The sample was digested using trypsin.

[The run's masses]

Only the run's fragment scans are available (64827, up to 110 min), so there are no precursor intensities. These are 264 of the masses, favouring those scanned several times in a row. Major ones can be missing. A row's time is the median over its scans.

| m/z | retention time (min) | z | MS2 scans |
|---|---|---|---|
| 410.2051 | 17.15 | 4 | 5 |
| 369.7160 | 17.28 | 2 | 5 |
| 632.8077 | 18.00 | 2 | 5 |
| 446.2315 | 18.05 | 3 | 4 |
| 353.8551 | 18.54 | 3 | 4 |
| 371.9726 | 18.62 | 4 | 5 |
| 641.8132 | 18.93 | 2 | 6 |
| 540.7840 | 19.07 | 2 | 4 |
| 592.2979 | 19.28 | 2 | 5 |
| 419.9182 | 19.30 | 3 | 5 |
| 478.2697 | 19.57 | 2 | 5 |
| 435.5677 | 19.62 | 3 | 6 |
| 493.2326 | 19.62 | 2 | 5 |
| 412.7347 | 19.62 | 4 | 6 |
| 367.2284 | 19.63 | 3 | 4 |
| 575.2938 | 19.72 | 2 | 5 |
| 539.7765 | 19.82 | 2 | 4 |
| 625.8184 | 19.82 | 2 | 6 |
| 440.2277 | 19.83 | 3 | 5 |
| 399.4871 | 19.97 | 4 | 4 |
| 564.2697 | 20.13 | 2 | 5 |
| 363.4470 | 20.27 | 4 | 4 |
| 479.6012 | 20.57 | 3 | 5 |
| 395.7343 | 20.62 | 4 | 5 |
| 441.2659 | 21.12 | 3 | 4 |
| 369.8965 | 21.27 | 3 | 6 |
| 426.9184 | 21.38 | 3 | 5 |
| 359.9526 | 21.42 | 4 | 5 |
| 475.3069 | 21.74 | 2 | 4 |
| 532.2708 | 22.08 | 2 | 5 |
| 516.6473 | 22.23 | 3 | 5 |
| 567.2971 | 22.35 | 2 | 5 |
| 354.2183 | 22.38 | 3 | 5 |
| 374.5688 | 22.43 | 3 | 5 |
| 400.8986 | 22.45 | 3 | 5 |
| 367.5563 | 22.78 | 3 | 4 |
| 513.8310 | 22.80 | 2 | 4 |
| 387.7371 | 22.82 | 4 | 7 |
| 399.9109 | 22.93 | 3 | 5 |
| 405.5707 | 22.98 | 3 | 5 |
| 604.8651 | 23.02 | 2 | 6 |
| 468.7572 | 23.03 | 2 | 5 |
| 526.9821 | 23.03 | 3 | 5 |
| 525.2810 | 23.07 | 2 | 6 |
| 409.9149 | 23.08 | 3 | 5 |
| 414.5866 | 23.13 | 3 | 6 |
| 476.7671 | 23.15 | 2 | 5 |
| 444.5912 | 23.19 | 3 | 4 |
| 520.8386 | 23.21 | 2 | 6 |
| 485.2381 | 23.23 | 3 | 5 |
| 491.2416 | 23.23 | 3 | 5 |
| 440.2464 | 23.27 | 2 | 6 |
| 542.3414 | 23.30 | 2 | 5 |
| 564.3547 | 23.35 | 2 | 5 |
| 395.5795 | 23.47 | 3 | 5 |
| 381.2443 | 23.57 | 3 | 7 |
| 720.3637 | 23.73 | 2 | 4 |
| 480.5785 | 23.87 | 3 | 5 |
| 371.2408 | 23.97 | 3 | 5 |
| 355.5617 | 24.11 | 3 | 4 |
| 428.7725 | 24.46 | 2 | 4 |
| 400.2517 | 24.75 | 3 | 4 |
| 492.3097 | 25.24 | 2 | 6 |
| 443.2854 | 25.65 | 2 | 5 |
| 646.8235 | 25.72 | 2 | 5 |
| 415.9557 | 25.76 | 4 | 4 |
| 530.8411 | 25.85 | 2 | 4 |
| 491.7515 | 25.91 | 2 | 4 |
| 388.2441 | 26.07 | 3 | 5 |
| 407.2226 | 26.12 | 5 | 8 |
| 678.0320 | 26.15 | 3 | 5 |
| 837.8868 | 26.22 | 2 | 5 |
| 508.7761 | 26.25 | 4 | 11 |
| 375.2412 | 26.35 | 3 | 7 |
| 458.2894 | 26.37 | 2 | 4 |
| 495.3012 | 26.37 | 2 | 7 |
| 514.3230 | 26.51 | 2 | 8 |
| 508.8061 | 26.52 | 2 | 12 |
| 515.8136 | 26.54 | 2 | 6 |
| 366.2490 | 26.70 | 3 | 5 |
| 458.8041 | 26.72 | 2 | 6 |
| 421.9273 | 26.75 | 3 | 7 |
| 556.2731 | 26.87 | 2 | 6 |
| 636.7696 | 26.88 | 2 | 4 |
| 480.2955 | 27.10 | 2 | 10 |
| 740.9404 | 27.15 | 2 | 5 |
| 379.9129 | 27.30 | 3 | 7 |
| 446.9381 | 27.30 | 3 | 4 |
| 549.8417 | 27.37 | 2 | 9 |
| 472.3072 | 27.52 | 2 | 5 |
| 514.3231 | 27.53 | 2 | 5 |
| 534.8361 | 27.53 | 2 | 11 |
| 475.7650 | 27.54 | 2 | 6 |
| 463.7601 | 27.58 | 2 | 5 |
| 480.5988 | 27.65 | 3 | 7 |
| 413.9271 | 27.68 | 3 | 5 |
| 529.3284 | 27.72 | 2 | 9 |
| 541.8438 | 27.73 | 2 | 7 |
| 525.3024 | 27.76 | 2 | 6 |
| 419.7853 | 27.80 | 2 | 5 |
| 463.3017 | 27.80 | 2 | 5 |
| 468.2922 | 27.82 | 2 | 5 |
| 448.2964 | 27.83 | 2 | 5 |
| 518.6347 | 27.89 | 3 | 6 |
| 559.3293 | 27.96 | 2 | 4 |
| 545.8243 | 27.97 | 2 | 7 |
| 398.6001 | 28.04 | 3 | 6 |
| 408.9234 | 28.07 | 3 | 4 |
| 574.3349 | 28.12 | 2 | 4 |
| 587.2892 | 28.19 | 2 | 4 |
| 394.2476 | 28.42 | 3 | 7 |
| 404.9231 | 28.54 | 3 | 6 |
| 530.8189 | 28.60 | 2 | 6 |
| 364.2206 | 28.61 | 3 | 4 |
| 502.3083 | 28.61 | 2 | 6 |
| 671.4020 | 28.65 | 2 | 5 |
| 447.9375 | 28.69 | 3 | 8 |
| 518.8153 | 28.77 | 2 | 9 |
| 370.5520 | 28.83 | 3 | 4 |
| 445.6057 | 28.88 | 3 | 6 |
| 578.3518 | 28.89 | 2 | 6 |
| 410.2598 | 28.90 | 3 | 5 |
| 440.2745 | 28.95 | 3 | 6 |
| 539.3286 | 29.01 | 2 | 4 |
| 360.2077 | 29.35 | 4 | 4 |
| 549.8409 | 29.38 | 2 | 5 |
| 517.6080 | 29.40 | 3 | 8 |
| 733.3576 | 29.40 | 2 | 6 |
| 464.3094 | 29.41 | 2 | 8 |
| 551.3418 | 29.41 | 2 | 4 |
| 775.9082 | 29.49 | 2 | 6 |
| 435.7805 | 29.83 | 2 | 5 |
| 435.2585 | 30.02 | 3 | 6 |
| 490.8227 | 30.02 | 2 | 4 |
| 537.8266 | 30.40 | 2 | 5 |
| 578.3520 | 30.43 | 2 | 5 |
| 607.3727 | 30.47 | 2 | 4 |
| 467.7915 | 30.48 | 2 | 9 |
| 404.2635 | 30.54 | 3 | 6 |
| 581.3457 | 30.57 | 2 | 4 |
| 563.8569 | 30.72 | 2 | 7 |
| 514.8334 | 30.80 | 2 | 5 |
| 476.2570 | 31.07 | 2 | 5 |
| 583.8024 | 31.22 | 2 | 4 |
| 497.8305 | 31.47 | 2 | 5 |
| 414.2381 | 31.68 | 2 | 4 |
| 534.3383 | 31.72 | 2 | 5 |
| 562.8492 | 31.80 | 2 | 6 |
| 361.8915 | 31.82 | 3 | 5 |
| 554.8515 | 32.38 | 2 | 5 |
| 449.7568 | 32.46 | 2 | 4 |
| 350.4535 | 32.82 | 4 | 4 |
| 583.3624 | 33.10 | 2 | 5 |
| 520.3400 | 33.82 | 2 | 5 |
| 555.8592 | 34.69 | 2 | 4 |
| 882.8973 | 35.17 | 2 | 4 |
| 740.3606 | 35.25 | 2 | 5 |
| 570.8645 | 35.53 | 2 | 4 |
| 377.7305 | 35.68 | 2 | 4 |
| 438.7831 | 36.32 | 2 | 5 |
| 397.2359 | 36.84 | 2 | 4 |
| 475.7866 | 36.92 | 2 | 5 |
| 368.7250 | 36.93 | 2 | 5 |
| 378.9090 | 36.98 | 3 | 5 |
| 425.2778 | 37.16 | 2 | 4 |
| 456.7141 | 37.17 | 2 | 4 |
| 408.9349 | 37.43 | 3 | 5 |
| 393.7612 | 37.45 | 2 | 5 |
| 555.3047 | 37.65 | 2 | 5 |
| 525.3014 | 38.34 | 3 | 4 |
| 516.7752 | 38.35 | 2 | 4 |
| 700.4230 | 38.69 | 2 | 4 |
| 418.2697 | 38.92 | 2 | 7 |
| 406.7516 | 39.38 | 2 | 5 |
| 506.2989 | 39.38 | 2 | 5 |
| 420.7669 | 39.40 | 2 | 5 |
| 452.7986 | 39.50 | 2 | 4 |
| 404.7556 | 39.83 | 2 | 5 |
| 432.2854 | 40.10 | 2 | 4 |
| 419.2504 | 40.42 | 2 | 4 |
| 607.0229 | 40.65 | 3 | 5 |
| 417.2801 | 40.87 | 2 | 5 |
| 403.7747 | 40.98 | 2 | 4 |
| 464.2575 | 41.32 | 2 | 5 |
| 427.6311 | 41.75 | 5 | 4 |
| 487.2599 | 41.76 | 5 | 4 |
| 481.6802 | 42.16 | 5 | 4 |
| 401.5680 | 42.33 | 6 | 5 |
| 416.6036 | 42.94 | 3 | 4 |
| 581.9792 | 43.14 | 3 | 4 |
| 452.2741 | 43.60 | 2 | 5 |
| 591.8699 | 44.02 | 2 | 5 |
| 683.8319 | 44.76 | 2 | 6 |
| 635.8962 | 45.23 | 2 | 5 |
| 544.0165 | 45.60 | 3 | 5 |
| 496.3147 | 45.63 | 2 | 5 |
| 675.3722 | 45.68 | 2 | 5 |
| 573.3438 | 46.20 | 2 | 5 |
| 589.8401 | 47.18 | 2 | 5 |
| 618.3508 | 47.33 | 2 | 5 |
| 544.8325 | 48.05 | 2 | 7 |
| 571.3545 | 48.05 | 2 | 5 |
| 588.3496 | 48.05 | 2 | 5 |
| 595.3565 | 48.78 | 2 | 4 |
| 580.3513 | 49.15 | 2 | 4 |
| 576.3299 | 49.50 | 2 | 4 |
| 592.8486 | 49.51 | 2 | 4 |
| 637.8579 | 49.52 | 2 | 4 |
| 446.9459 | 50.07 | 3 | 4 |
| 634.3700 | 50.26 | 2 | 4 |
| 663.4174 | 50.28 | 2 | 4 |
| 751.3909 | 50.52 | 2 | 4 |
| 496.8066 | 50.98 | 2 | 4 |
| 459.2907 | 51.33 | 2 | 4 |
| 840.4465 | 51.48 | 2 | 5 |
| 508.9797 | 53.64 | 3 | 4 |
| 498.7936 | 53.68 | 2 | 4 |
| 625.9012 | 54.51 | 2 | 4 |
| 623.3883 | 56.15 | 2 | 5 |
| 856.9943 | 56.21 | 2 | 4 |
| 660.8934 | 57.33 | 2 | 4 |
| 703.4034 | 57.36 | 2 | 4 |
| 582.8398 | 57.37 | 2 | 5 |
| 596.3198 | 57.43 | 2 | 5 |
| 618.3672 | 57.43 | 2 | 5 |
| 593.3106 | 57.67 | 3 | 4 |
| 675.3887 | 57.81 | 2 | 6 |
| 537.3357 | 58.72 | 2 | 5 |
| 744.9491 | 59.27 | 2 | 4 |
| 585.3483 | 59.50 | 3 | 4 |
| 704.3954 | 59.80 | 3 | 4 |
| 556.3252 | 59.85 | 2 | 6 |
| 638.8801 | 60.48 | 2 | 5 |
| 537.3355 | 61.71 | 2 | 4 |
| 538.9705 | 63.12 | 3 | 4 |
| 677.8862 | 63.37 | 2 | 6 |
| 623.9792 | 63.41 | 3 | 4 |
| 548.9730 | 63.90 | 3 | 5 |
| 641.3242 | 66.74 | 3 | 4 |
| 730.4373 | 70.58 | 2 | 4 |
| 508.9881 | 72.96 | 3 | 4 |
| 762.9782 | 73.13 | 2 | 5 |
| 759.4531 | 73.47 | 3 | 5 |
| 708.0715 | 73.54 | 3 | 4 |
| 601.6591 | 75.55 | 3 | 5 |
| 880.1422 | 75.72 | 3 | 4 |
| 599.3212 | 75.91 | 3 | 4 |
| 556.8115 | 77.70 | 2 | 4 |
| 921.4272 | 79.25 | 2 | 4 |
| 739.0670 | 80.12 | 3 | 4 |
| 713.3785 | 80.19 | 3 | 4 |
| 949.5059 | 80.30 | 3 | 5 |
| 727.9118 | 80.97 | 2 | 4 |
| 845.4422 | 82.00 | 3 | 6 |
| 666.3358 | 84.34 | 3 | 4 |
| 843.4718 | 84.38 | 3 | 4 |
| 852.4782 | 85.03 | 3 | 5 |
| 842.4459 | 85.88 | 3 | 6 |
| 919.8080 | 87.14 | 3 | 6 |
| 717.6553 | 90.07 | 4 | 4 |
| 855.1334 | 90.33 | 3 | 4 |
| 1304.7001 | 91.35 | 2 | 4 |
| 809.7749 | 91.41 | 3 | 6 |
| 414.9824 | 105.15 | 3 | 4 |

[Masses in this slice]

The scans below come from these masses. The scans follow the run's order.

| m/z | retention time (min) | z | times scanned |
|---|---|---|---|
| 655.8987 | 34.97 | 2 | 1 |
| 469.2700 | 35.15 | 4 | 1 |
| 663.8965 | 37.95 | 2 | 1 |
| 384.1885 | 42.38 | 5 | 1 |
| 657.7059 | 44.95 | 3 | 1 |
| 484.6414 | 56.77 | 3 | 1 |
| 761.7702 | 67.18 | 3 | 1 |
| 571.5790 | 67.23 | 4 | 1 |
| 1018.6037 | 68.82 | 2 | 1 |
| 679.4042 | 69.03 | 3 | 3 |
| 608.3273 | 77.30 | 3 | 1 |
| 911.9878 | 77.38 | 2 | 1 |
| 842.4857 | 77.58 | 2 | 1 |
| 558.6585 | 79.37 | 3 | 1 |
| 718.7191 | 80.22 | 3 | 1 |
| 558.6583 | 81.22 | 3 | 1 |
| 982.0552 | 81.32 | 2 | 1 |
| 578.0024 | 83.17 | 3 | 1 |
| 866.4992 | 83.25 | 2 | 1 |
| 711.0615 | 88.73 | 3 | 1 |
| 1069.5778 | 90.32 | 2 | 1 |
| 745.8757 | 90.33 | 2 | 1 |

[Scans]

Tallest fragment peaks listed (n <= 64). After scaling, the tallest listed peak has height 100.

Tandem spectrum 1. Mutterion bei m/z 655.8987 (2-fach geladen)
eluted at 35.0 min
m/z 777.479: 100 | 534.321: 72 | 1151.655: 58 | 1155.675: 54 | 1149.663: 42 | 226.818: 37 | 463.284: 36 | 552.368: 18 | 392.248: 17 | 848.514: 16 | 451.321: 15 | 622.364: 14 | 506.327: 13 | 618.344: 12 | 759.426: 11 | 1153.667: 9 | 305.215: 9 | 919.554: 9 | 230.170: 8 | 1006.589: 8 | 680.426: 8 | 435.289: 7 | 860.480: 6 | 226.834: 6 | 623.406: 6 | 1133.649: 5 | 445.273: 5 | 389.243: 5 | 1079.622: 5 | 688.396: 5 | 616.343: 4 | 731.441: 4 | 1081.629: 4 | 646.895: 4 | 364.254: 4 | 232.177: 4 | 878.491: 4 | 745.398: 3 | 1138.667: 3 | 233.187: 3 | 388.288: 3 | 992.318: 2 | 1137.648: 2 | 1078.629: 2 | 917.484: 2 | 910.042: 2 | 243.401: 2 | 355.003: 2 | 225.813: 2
What each peak is:
451.32	y1
552.37	y2
623.41	y3
680.43	y4
777.48	y5
389.24	y5^2+
848.51	y6
919.55	y7
392.25	b1
463.28	b2
534.32	b3
688.40	b5
759.43	b6
860.48	b7
445.27	b2-H2O
364.25	a1
435.29	a2
506.33	a3
731.44	a6
646.90	parent-H2O^2+
305.22	whole tag
Best candidate: (tmtpro)-SAAPGATK(tmtpro)
Posterior probability: 99%

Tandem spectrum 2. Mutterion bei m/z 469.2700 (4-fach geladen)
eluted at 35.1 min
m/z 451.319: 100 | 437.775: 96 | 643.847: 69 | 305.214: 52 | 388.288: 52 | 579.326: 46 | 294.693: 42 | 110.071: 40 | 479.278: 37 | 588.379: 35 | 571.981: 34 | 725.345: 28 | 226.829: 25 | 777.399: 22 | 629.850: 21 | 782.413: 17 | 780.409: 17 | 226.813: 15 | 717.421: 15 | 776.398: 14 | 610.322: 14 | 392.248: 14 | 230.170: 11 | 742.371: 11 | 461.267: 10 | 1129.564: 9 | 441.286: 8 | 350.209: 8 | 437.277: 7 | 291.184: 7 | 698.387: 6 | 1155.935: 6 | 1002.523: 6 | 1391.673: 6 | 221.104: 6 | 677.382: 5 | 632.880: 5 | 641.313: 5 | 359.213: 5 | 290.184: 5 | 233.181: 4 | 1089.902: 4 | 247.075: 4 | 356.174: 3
What each peak is:
451.32	y1
588.38	y2
294.69	y2^2+
717.42	y3
359.21	y3^2+
632.88	y5^2+
392.25	b1
479.28	b2
610.32	b3
725.35	b4
579.33	b5^2+
643.85	b6^2+
350.21	y3-H2O^2+
461.27	b2-H2O
247.08	int MD
677.38	int DK(tmtpro)E
110.07	Imm-H
305.21	whole tag
Best candidate: (tmtpro)-SSMDK(tmtpro)EHK(tmtpro)
Posterior probability: 99%

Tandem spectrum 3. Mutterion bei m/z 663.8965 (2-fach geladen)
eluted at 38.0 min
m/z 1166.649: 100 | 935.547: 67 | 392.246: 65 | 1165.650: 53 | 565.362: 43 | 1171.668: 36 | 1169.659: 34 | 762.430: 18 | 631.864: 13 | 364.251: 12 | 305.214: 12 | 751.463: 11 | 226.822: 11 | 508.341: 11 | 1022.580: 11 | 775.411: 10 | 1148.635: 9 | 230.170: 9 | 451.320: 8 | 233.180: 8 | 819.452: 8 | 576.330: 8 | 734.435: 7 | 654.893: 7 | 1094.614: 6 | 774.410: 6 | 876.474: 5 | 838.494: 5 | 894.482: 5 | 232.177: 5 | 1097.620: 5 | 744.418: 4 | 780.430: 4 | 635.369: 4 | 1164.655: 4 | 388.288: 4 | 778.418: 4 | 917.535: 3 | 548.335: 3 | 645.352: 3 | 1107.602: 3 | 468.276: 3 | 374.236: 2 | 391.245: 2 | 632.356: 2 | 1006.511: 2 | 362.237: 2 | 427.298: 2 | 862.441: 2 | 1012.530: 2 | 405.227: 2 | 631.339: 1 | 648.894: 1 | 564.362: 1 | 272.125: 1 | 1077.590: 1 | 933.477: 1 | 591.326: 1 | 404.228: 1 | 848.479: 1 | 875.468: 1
What each peak is:
451.32	y1
508.34	y2
565.36	y3
751.46	y5
838.49	y6
935.55	y7
468.28	y7^2+
392.25	b1
576.33	b3
762.43	b5
819.45	b6
876.47	b7
734.44	y5-NH3
917.54	y7-H2O
645.35	b4-H2O
744.42	b5-H2O
364.25	a1
548.34	a3
848.48	a7
654.89	parent-H2O^2+
272.13	int PSS
305.21	whole tag
Best candidate: (tmtpro)-SPSSVGGK(tmtpro)
Posterior probability: 99%

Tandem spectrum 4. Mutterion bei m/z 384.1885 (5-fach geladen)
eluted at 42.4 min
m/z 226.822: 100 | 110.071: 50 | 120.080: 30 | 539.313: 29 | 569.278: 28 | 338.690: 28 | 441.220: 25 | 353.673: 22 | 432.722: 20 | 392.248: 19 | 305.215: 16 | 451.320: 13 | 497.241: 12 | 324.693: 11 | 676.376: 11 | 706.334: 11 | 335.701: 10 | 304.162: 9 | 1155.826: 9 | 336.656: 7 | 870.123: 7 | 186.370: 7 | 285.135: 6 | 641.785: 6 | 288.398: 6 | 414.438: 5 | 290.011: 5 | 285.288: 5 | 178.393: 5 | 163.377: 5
What each peak is:
304.16	y2
441.22	y3
569.28	y4
706.33	y5
353.67	y5^2+
392.25	b1
539.31	b2
676.38	b3
338.69	b3^2+
432.72	b5^2+
497.24	b6^2+
285.14	int FH
110.07	Imm-H
120.08	Imm-F
305.22	whole tag
Best candidate: (tmtpro)-SFHMGEAFHQHER
Posterior probability: 99%

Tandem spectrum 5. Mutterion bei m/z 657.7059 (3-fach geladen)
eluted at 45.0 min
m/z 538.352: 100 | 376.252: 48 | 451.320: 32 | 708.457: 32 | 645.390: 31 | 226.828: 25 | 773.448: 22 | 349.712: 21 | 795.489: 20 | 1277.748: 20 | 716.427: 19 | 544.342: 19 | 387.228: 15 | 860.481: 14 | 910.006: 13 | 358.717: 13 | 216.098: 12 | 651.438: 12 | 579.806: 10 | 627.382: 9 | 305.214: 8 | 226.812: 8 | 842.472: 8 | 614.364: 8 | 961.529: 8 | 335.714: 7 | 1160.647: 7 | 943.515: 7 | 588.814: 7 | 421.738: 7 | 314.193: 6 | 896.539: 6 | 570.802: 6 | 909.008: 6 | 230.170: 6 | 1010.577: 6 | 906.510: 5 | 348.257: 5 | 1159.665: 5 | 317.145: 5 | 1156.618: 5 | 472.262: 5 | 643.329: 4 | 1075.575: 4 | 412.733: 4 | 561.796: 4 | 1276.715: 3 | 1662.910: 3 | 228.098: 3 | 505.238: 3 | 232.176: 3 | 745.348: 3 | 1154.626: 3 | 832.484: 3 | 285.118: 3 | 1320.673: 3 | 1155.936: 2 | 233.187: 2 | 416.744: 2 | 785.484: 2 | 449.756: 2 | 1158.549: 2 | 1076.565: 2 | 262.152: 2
What each peak is:
451.32	y1
538.35	y2
651.44	y3
708.46	y4
795.49	y5
896.54	y6
1010.58	y7
376.25	b1
544.34	b3
645.39	b4
716.43	b5
773.45	b6
860.48	b7
961.53	b8
1075.58	b9
1320.67	b12
627.38	b4-H2O
842.47	b7-H2O
943.52	b8-H2O
348.26	a1
832.48	a7
216.10	int TN
317.15	int TNT
305.21	whole tag
Best candidate: (tmtpro)-APATAGSTNTSGISK(tmtpro)
Posterior probability: 99%

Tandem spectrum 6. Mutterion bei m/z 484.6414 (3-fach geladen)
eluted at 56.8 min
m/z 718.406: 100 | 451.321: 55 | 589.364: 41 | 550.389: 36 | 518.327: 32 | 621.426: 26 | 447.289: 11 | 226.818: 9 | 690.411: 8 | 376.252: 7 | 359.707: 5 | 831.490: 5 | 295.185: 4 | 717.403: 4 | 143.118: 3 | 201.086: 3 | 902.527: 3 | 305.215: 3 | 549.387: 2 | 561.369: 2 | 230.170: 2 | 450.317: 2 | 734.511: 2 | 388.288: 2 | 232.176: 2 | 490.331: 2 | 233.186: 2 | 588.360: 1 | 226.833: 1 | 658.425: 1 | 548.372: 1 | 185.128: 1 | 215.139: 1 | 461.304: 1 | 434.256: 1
What each peak is:
451.32	y1
550.39	y2
621.43	y3
734.51	y4
376.25	b1
447.29	b2
518.33	b3
589.36	b4
718.41	b5
831.49	b6
902.53	b7
490.33	a3
561.37	a4
690.41	a5
185.13	int IA
201.09	int AE
305.22	whole tag
Best candidate: (tmtpro)-AAAAEIAVK(tmtpro)
Posterior probability: 99%

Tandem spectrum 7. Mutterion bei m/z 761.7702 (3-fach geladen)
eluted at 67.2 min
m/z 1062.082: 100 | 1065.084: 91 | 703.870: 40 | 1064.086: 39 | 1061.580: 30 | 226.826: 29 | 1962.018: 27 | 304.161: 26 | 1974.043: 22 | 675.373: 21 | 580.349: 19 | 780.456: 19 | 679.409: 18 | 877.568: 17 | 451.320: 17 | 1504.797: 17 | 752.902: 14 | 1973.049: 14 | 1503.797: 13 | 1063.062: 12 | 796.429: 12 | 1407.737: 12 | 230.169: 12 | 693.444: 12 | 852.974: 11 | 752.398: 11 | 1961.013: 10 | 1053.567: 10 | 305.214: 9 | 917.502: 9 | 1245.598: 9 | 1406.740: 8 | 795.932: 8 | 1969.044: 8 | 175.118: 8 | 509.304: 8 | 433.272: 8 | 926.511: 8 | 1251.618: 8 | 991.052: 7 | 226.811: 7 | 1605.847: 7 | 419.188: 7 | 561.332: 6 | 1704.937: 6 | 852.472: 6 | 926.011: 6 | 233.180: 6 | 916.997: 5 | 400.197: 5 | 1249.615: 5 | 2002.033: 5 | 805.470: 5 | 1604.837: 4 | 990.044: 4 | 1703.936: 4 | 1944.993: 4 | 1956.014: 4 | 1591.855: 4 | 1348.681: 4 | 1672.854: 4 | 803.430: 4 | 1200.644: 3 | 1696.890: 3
What each peak is:
451.32	y1
693.44	y3
877.57	y5
926.01	y14^2+
433.27	b1
561.33	b3
675.37	b4
1406.74	b10
703.87	b10^2+
795.93	b12^2+
1703.94	b13
852.47	b13^2+
917.00	b14^2+
852.97	y12-H2O^2+
917.50	y14-NH3^2+
305.21	whole tag
796.43	b12^2+ isotope
926.51	y14^2+ isotope
1407.74	b10 isotope
1704.94	b13 isotope
Best candidate: (tmtpro)-QGANPYRVTDALIEK(tmtpro)
Posterior probability: 99%
Further peaks fit a co-eluting peptide: (tmtpro)-GFAVTPPELTK(tmtpro)DDER (3+), giving y1 175.12, y2 304.16, y3 419.19, b2 509.30, b4 679.41, b5 780.46, y10 1503.80, y11 1604.84

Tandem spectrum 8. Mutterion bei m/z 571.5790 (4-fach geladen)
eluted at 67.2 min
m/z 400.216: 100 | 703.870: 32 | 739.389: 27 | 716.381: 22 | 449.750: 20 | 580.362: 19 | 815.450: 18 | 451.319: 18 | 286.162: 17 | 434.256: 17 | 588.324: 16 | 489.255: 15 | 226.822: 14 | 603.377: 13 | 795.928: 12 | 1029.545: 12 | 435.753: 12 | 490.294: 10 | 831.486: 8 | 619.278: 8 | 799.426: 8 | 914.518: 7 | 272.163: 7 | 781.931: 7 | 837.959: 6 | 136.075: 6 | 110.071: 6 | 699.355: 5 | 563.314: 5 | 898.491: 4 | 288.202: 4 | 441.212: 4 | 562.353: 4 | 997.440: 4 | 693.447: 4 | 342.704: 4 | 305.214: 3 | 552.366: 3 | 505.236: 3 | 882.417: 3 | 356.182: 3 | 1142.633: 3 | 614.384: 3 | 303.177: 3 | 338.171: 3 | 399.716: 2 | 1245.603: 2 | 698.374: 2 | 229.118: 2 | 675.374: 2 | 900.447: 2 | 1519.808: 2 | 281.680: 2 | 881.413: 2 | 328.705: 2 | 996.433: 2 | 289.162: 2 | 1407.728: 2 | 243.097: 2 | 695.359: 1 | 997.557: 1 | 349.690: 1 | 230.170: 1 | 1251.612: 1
The same neutral mass as scan 7, at another charge and at about the same time. Recurring here: scan 7's b4, b10^2+, b12^2+, y1 and y3.
What each peak is:
451.32	y1
580.36	y2
693.45	y3
490.29	b2
675.37	b4
703.87	b10^2+
739.39	b11^2+
795.93	b12^2+
562.35	y2-H2O
281.68	y2-H2O^2+
695.36	b10-NH3^2+
136.08	Imm-Y
305.21	whole tag
Best candidate: (tmtpro)-QGANPYRVTDALIEK(tmtpro)
Posterior probability: 99%
Further peaks fit a co-eluting peptide: (tmtpro)-EHLDVVQVWAGR (3+), giving y3 303.18, y4 489.26, y5 588.32, y6 716.38, b4 799.43, y7 815.45, b5 898.49, y8 914.52, b6 997.56, y9 1029.55, y10 1142.63

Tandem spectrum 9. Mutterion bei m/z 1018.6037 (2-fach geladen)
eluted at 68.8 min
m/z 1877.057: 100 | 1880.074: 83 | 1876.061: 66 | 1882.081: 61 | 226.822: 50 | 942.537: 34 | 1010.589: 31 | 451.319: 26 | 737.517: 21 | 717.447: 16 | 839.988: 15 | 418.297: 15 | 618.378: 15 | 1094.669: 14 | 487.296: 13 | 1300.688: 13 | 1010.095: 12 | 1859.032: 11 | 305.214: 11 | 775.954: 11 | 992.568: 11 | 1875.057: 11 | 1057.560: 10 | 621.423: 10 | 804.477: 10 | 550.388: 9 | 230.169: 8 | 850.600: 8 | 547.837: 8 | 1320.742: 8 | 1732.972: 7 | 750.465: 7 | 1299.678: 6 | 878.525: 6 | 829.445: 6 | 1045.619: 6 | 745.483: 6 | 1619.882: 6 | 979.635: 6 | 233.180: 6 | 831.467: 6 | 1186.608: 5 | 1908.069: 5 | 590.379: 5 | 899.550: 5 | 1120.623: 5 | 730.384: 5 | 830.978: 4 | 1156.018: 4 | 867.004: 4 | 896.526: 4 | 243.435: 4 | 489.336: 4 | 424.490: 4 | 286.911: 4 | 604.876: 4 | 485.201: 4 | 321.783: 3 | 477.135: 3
What each peak is:
487.30	y4
730.38	y6
829.45	y7
942.54	y8
1057.56	y9
1186.61	y10
1299.68	y11
737.52	b1
850.60	b2
979.64	b3
1094.67	b4
830.98	b9-NH3^2+
1010.10	parent-NH3^2+
305.21	whole tag
Best candidate: (tmtpro)-K(tmtpro)IEDLVNEQIAR
Posterior probability: 99%

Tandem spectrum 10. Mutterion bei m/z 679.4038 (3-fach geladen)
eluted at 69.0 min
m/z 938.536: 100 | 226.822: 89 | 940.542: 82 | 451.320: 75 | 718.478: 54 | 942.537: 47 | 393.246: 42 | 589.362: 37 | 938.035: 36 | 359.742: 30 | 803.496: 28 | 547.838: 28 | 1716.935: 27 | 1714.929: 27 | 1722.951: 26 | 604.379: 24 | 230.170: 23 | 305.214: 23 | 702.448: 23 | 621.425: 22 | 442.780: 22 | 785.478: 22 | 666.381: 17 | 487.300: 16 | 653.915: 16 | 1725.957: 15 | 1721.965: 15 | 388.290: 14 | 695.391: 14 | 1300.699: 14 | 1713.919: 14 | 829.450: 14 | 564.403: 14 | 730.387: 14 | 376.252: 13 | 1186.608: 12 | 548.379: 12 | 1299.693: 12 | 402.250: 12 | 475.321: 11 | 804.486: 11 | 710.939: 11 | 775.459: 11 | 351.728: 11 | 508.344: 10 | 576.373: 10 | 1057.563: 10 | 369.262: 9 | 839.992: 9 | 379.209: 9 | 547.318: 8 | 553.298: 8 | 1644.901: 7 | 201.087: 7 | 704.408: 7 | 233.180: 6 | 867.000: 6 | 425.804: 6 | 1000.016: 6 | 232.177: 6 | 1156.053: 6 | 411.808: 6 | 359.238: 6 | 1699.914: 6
The same neutral mass as scan 9, at another charge and at about the same time. The peaks in common include that scan's y4, y6, y7, y8, y9, y10 and y11.
What each peak is:
359.24	y3
487.30	y4
730.39	y6
829.45	y7
942.54	y8
1057.56	y9
1186.61	y10
1299.69	y11
369.26	b1^2+
425.80	b2^2+
547.84	b4^2+
604.38	b5^2+
653.92	b6^2+
710.94	b7^2+
775.46	b8^2+
305.21	whole tag
1300.70	y11 isotope
Best candidate: (tmtpro)-K(tmtpro)IEDLVNEQIAR
Posterior probability: 99%

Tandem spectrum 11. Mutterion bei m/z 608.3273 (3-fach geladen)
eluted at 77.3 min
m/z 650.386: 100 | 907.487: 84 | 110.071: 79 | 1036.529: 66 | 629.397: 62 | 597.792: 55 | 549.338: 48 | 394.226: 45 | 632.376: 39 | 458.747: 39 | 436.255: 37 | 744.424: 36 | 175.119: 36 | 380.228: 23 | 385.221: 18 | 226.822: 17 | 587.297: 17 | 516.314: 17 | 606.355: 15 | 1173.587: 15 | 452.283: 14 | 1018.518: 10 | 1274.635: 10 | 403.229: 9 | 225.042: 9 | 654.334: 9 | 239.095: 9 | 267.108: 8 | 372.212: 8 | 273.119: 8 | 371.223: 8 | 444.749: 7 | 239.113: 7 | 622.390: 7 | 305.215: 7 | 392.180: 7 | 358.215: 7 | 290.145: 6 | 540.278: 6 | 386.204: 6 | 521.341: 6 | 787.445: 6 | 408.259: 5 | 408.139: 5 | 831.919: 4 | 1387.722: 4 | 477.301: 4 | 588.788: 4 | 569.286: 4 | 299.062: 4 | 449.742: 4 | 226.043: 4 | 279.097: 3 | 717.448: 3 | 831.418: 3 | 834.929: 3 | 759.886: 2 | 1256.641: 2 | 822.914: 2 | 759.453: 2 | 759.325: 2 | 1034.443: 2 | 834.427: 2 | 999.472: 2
What each peak is:
175.12	y1
290.15	y2
403.23	y3
516.31	y4
629.40	y5
744.42	y6
907.49	y7
1036.53	y8
1173.59	y9
587.30	y9^2+
1274.64	y10
1387.72	y11
436.26	b1
549.34	b2
650.39	b3
787.45	b4
394.23	b4^2+
458.75	b5^2+
540.28	b6^2+
597.79	b7^2+
654.33	b8^2+
273.12	y2-NH3
385.22	y3-H2O
386.20	y3-NH3
1018.52	y8-H2O
632.38	b3-H2O
449.74	b5-H2O^2+
588.79	b7-H2O^2+
408.26	a1
521.34	a2
622.39	a3
759.45	a4
239.11	int TH
267.11	int HE
279.10	int YD
392.18	int YDL
408.14	int EYD
110.07	Imm-H
305.22	whole tag
Best candidate: (tmtpro)-MLTHEYDLLIDR
Posterior probability: 99%

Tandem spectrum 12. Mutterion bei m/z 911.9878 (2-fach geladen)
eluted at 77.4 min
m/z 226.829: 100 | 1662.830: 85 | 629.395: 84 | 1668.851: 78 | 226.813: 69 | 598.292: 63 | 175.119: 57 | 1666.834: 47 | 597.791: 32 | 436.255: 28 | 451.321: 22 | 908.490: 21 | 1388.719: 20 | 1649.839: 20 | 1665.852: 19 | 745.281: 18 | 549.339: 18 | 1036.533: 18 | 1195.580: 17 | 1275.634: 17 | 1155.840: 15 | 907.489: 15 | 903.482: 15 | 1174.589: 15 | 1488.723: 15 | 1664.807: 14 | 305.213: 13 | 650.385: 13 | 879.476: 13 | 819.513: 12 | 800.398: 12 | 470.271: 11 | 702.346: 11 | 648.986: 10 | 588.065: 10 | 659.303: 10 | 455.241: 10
The same neutral mass as scan 11, at another charge and at about the same time. Recurring here: that scan's b1, b2, b3, b7^2+, y1, y5, y7 and y8.
What each peak is:
175.12	y1
629.40	y5
907.49	y7
1036.53	y8
436.26	b1
549.34	b2
650.39	b3
597.79	b7^2+
903.48	parent-NH3^2+
305.21	whole tag
Best candidate: (tmtpro)-MLTHEYDLLIDR
Posterior probability: 99%

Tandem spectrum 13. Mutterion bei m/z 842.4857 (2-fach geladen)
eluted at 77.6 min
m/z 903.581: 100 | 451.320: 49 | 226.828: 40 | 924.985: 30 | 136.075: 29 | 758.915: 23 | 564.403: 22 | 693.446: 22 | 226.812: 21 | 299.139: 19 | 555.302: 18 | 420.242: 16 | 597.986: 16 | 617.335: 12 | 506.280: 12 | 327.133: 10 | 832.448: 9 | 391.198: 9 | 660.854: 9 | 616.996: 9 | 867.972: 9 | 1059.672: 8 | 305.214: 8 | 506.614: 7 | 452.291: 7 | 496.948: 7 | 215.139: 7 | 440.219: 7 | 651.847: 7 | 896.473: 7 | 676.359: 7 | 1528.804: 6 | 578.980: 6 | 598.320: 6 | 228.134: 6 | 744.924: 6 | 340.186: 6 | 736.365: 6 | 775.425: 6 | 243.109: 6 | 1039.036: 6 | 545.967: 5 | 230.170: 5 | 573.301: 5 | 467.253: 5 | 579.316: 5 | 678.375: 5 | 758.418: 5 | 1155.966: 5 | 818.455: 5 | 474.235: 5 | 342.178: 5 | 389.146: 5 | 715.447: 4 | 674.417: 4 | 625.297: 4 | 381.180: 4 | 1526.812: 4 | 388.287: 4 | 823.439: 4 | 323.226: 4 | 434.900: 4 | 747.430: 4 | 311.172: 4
What each peak is:
451.32	y1
564.40	y2
693.45	y3
903.58	y5
1059.67	y7
327.13	b2
440.22	b3
625.30	b5
299.14	a2
228.13	int AGV
243.11	int NAG
340.19	int PIE
342.18	int NAGV
391.20	int YLN
136.08	Imm-Y
305.21	whole tag
Best candidate: YYLNAGVPIEIK(tmtpro)
Posterior probability: 99%

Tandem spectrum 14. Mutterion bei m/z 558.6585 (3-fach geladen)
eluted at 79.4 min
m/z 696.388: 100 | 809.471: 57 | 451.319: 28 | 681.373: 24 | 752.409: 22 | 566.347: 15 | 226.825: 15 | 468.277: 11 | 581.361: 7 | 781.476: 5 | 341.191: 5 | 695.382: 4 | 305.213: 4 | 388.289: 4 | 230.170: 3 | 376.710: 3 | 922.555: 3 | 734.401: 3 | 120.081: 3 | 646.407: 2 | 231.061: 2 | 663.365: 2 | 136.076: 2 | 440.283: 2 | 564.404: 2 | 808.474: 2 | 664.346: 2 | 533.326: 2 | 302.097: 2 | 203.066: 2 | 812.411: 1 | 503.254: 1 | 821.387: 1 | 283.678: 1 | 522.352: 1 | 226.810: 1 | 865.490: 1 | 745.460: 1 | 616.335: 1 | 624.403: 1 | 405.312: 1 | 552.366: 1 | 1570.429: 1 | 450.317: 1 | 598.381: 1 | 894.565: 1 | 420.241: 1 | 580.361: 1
What each peak is:
451.32	y1
566.35	y2
283.68	y2^2+
681.37	y3
341.19	y3^2+
752.41	y4
376.71	y4^2+
865.49	y5
468.28	b1
581.36	b2
696.39	b3
809.47	b4
922.56	b5
663.37	y3-H2O
664.35	y3-NH3
734.40	y4-H2O
440.28	a1
781.48	a4
894.57	a5
203.07	int N(deam)D-CO
231.06	int N(deam)D
302.10	int AN(deam)D
136.08	Imm-Y
305.21	whole tag
Best candidate: (tmtpro)-YLDLIAN(deam)DK(tmtpro)
Posterior probability: 99%

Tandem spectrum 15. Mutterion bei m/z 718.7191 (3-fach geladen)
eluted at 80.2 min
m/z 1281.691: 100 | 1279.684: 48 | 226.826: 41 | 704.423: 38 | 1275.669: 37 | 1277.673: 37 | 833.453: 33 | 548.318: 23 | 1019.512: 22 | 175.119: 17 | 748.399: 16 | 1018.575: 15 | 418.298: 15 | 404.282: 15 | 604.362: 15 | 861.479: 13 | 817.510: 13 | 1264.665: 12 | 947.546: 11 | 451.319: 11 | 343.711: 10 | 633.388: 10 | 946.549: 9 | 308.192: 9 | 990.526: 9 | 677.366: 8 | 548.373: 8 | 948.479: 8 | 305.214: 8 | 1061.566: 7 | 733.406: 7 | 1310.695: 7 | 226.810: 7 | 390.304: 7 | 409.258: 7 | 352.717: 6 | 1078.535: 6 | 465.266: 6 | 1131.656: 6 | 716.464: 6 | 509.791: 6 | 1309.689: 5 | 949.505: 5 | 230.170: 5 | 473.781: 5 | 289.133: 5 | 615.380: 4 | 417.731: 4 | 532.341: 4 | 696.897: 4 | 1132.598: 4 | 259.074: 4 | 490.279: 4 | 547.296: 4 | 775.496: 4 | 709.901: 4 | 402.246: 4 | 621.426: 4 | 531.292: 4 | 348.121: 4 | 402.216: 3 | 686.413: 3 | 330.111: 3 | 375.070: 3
What each peak is:
175.12	y1
548.32	y4
677.37	y5
748.40	y6
861.48	y7
990.53	y8
1061.57	y9
404.28	b1
532.34	b2
633.39	b3
704.42	b4
817.51	b5
946.55	b6
615.38	b3-H2O
686.41	b4-H2O
330.11	int EM(ox)A-H2O
348.12	int EM(ox)A
305.21	whole tag
Best candidate: (tmtpro)-VQTAIEM(ox)AEIAEPYIR
Posterior probability: 99%
Further peaks fit a co-eluting peptide: (tmtpro)-IADETLALMR (2+), giving y4 490.28, b3 604.36, b4 733.41, y7 833.45, y8 948.48, b7 1018.58, y9 1019.51, b8 1131.66

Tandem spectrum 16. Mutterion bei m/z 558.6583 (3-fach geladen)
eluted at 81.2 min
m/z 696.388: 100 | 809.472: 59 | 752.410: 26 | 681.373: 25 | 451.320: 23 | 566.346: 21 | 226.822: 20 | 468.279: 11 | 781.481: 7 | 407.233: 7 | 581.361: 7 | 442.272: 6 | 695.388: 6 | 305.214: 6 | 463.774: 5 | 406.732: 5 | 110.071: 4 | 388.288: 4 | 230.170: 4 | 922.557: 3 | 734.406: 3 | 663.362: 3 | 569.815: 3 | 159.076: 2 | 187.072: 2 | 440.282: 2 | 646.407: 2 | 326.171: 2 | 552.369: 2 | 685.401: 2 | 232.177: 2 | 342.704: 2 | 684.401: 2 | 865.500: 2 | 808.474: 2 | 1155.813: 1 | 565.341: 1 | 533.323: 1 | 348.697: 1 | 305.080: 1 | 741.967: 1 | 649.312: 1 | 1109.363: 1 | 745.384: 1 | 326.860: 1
The same precursor as scan 14, but 2 min later. The peaks in common include scan 14's b3, b4, b5, y1, y2, y3, y4 and y5.
What each peak is:
451.32	y1
566.35	y2
681.37	y3
752.41	y4
865.50	y5
468.28	b1
581.36	b2
696.39	b3
809.47	b4
922.56	b5
663.36	y3-H2O
734.41	y4-H2O
440.28	a1
781.48	a4
159.08	int AN(deam)-CO
187.07	int AN(deam)
305.21	whole tag
Best candidate: (tmtpro)-YLDLIAN(deam)DK(tmtpro)
Posterior probability: 99%

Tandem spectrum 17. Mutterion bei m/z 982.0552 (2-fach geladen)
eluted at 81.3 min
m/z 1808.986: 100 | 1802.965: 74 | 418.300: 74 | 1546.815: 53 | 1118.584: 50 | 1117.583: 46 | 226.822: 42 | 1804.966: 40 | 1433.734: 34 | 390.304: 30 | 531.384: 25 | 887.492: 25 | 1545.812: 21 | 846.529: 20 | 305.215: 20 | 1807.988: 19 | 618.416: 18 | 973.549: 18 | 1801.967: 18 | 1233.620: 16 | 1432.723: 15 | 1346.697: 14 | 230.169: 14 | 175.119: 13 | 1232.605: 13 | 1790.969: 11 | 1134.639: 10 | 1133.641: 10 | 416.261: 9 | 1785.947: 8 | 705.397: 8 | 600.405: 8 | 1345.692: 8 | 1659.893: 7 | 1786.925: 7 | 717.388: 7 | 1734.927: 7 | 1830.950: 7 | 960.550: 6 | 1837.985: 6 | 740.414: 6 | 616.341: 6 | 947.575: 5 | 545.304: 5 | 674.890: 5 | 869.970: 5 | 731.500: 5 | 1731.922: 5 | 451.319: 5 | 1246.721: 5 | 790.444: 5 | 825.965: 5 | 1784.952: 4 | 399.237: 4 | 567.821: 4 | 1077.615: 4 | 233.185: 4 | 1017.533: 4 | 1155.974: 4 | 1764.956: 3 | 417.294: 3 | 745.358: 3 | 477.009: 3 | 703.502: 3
What each peak is:
175.12	y1
416.26	y3
545.30	y4
616.34	y5
717.39	y6
887.49	y8
1117.58	y10
1232.61	y11
1345.69	y12
1432.72	y13
1545.81	y14
418.30	b1
531.38	b2
618.42	b3
731.50	b4
846.53	b5
947.58	b6
1133.64	b8
1246.72	b9
399.24	y3-NH3
600.41	b3-H2O
390.30	a1
703.50	a4
973.55	parent-NH3^2+
305.22	whole tag
1118.58	y10 isotope
1134.64	b8 isotope
Best candidate: (tmtpro)-ILSIDTEGLTAEQIR
Posterior probability: 99%

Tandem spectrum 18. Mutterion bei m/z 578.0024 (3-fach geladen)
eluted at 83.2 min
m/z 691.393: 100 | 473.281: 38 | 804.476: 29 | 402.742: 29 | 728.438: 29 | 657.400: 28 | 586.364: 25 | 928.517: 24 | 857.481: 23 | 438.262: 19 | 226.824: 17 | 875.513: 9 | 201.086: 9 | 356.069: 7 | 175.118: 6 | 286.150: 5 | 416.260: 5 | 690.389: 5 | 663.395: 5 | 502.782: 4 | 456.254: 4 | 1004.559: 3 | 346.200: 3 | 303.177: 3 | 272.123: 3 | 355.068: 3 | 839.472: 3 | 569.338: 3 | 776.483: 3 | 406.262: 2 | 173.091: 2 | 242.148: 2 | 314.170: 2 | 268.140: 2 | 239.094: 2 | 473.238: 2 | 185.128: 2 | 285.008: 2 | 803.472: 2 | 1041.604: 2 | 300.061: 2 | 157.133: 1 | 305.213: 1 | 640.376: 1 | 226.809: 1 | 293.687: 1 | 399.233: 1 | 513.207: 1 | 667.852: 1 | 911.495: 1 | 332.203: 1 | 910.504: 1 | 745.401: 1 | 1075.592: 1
What each peak is:
175.12	y1
303.18	y2
416.26	y3
473.28	y4
586.36	y5
293.69	y5^2+
657.40	y6
728.44	y7
857.48	y8
928.52	y9
1041.60	y10
406.26	b1
691.39	b4
804.48	b5
875.51	b6
1004.56	b7
1075.59	b8
286.15	y2-NH3
399.23	y3-NH3
456.25	y4-NH3
569.34	y5-NH3
640.38	y6-NH3
839.47	y8-H2O
910.50	y9-H2O
911.50	y9-NH3
663.40	a4
776.48	a5
157.13	int LA-CO
173.09	int AE-CO
185.13	int LA
201.09	int AE
242.15	int LQ
272.12	int AEA
314.17	int LAE
305.21	whole tag
Best candidate: (tmtpro)-TGDILAEAALGLQR
Posterior probability: 99%

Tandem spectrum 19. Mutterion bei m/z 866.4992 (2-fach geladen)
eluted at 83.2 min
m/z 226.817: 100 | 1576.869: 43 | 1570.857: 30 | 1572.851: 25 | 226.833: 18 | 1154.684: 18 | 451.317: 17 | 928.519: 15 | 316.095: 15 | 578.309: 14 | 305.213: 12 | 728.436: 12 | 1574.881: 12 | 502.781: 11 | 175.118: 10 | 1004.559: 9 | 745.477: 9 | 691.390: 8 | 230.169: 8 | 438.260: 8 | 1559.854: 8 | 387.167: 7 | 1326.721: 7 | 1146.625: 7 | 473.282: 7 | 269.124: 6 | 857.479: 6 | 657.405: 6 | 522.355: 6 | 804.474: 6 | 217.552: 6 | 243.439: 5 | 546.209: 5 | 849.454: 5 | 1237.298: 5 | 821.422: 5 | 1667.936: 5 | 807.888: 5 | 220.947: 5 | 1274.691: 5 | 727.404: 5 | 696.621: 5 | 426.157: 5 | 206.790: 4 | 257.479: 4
The same neutral mass as scan 18, at another charge and at about the same time. Recurring here: scan 18's b5, b7, y1, y4, y6, y7, y8 and y9.
What each peak is:
175.12	y1
473.28	y4
657.41	y6
728.44	y7
857.48	y8
928.52	y9
1154.68	y11
1326.72	y13
578.31	b3
691.39	b4
804.47	b5
1004.56	b7
1146.63	b9
305.21	whole tag
Best candidate: (tmtpro)-TGDILAEAALGLQR
Posterior probability: 99%

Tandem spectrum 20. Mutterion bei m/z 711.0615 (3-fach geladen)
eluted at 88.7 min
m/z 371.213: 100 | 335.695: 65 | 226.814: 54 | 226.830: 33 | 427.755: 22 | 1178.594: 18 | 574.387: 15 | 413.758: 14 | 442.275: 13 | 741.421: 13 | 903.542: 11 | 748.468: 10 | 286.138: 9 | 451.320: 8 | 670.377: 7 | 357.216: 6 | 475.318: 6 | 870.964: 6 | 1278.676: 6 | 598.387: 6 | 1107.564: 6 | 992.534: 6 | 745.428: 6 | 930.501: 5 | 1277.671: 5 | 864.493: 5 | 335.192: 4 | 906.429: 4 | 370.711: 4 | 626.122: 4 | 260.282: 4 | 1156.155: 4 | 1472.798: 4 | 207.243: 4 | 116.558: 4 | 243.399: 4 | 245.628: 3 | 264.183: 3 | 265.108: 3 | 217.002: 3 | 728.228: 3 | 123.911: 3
What each peak is:
748.47	y6
992.53	y8
1107.56	y9
1178.59	y10
1277.67	y11
442.28	b1
670.38	b3
335.70	b3^2+
741.42	b4
371.21	b4^2+
427.76	b5^2+
286.14	int VAD
1278.68	y11 isotope
Best candidate: (tmtpro)-HLDALVADEDLSRFIL
Posterior probability: 99%

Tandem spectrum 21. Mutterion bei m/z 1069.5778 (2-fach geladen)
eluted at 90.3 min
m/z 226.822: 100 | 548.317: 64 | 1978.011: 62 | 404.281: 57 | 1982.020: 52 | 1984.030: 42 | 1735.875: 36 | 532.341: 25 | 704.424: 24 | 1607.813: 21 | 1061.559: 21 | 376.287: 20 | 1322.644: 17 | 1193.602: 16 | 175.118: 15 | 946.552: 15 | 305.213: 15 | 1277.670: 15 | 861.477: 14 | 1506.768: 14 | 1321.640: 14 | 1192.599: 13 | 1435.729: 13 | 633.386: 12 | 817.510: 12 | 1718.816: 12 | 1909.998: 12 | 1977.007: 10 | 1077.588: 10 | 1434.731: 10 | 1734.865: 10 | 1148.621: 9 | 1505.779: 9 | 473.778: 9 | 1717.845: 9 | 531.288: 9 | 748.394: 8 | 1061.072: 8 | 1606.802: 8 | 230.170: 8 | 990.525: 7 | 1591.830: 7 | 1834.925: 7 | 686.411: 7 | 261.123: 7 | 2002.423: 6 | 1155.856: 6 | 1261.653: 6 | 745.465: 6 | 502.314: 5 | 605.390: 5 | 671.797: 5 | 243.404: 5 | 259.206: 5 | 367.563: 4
Against scan 15, this peptide measures about 15.99 Da lighter. The peaks in common include that scan's b5, b6, y1, y4, y6, y7, y8 and y9.
What each peak is:
175.12	y1
548.32	y4
748.39	y6
861.48	y7
990.53	y8
1061.56	y9
531.29	y9^2+
1192.60	y10
1321.64	y11
1434.73	y12
1505.78	y13
1606.80	y14
1734.87	y15
404.28	b1
532.34	b2
633.39	b3
704.42	b4
817.51	b5
946.55	b6
1077.59	b7
1148.62	b8
1277.67	b9
1717.85	y15-NH3
686.41	b4-H2O
376.29	a1
605.39	a3
1061.07	parent-NH3^2+
261.12	int PY
305.21	whole tag
1193.60	y10 isotope
1322.64	y11 isotope
1435.73	y12 isotope
Best candidate: (tmtpro)-VQTAIEMAEIAEPYIR
Posterior probability: 99%

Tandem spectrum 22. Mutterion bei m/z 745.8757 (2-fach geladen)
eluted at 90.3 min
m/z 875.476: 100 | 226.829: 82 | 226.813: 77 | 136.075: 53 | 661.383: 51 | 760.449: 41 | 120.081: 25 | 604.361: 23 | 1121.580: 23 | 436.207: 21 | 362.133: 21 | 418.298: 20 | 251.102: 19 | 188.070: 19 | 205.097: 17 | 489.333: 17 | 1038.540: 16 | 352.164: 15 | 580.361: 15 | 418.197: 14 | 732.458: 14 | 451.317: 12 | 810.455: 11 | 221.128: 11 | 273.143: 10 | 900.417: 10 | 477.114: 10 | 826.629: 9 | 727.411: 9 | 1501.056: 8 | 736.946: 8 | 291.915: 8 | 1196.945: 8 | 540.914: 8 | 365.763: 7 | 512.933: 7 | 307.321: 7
What each peak is:
205.10	y1
352.16	y2
418.30	b1
489.33	b2
604.36	b3
661.38	b4
760.45	b5
875.48	b6
1038.54	b7
1121.58	b8-H2O
732.46	a5
120.08	Imm-F
136.08	Imm-Y
Best candidate: (tmtpro)-LADGVDYTFW
Posterior probability: 99%

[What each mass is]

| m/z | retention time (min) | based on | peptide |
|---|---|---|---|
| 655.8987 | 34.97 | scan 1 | (tmtpro)-SAAPGATK(tmtpro) |
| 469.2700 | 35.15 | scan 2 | (tmtpro)-SSMDK(tmtpro)EHK(tmtpro) |
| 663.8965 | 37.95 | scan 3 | (tmtpro)-SPSSVGGK(tmtpro) |
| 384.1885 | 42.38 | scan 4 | (tmtpro)-SFHMGEAFHQHER |
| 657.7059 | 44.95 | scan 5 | (tmtpro)-APATAGSTNTSGISK(tmtpro) |
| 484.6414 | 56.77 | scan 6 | (tmtpro)-AAAAEIAVK(tmtpro) |
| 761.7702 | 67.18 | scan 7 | (tmtpro)-QGANPYRVTDALIEK(tmtpro) |
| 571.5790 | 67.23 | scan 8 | (tmtpro)-QGANPYRVTDALIEK(tmtpro) |
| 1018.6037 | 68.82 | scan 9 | (tmtpro)-K(tmtpro)IEDLVNEQIAR |
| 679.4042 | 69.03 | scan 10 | (tmtpro)-K(tmtpro)IEDLVNEQIAR |
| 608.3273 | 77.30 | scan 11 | (tmtpro)-MLTHEYDLLIDR |
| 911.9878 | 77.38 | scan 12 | (tmtpro)-MLTHEYDLLIDR |
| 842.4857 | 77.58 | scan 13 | YYLNAGVPIEIK(tmtpro) |
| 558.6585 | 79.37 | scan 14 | (tmtpro)-YLDLIAN(deam)DK(tmtpro) |
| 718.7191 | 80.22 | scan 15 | (tmtpro)-VQTAIEM(ox)AEIAEPYIR |
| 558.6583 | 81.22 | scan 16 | (tmtpro)-YLDLIAN(deam)DK(tmtpro) |
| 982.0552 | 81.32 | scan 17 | (tmtpro)-ILSIDTEGLTAEQIR |
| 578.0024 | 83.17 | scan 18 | (tmtpro)-TGDILAEAALGLQR |
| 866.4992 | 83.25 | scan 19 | (tmtpro)-TGDILAEAALGLQR |
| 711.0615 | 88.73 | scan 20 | (tmtpro)-HLDALVADEDLSRFIL |
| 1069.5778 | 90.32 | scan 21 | (tmtpro)-VQTAIEMAEIAEPYIR |
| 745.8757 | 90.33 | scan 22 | (tmtpro)-LADGVDYTFW |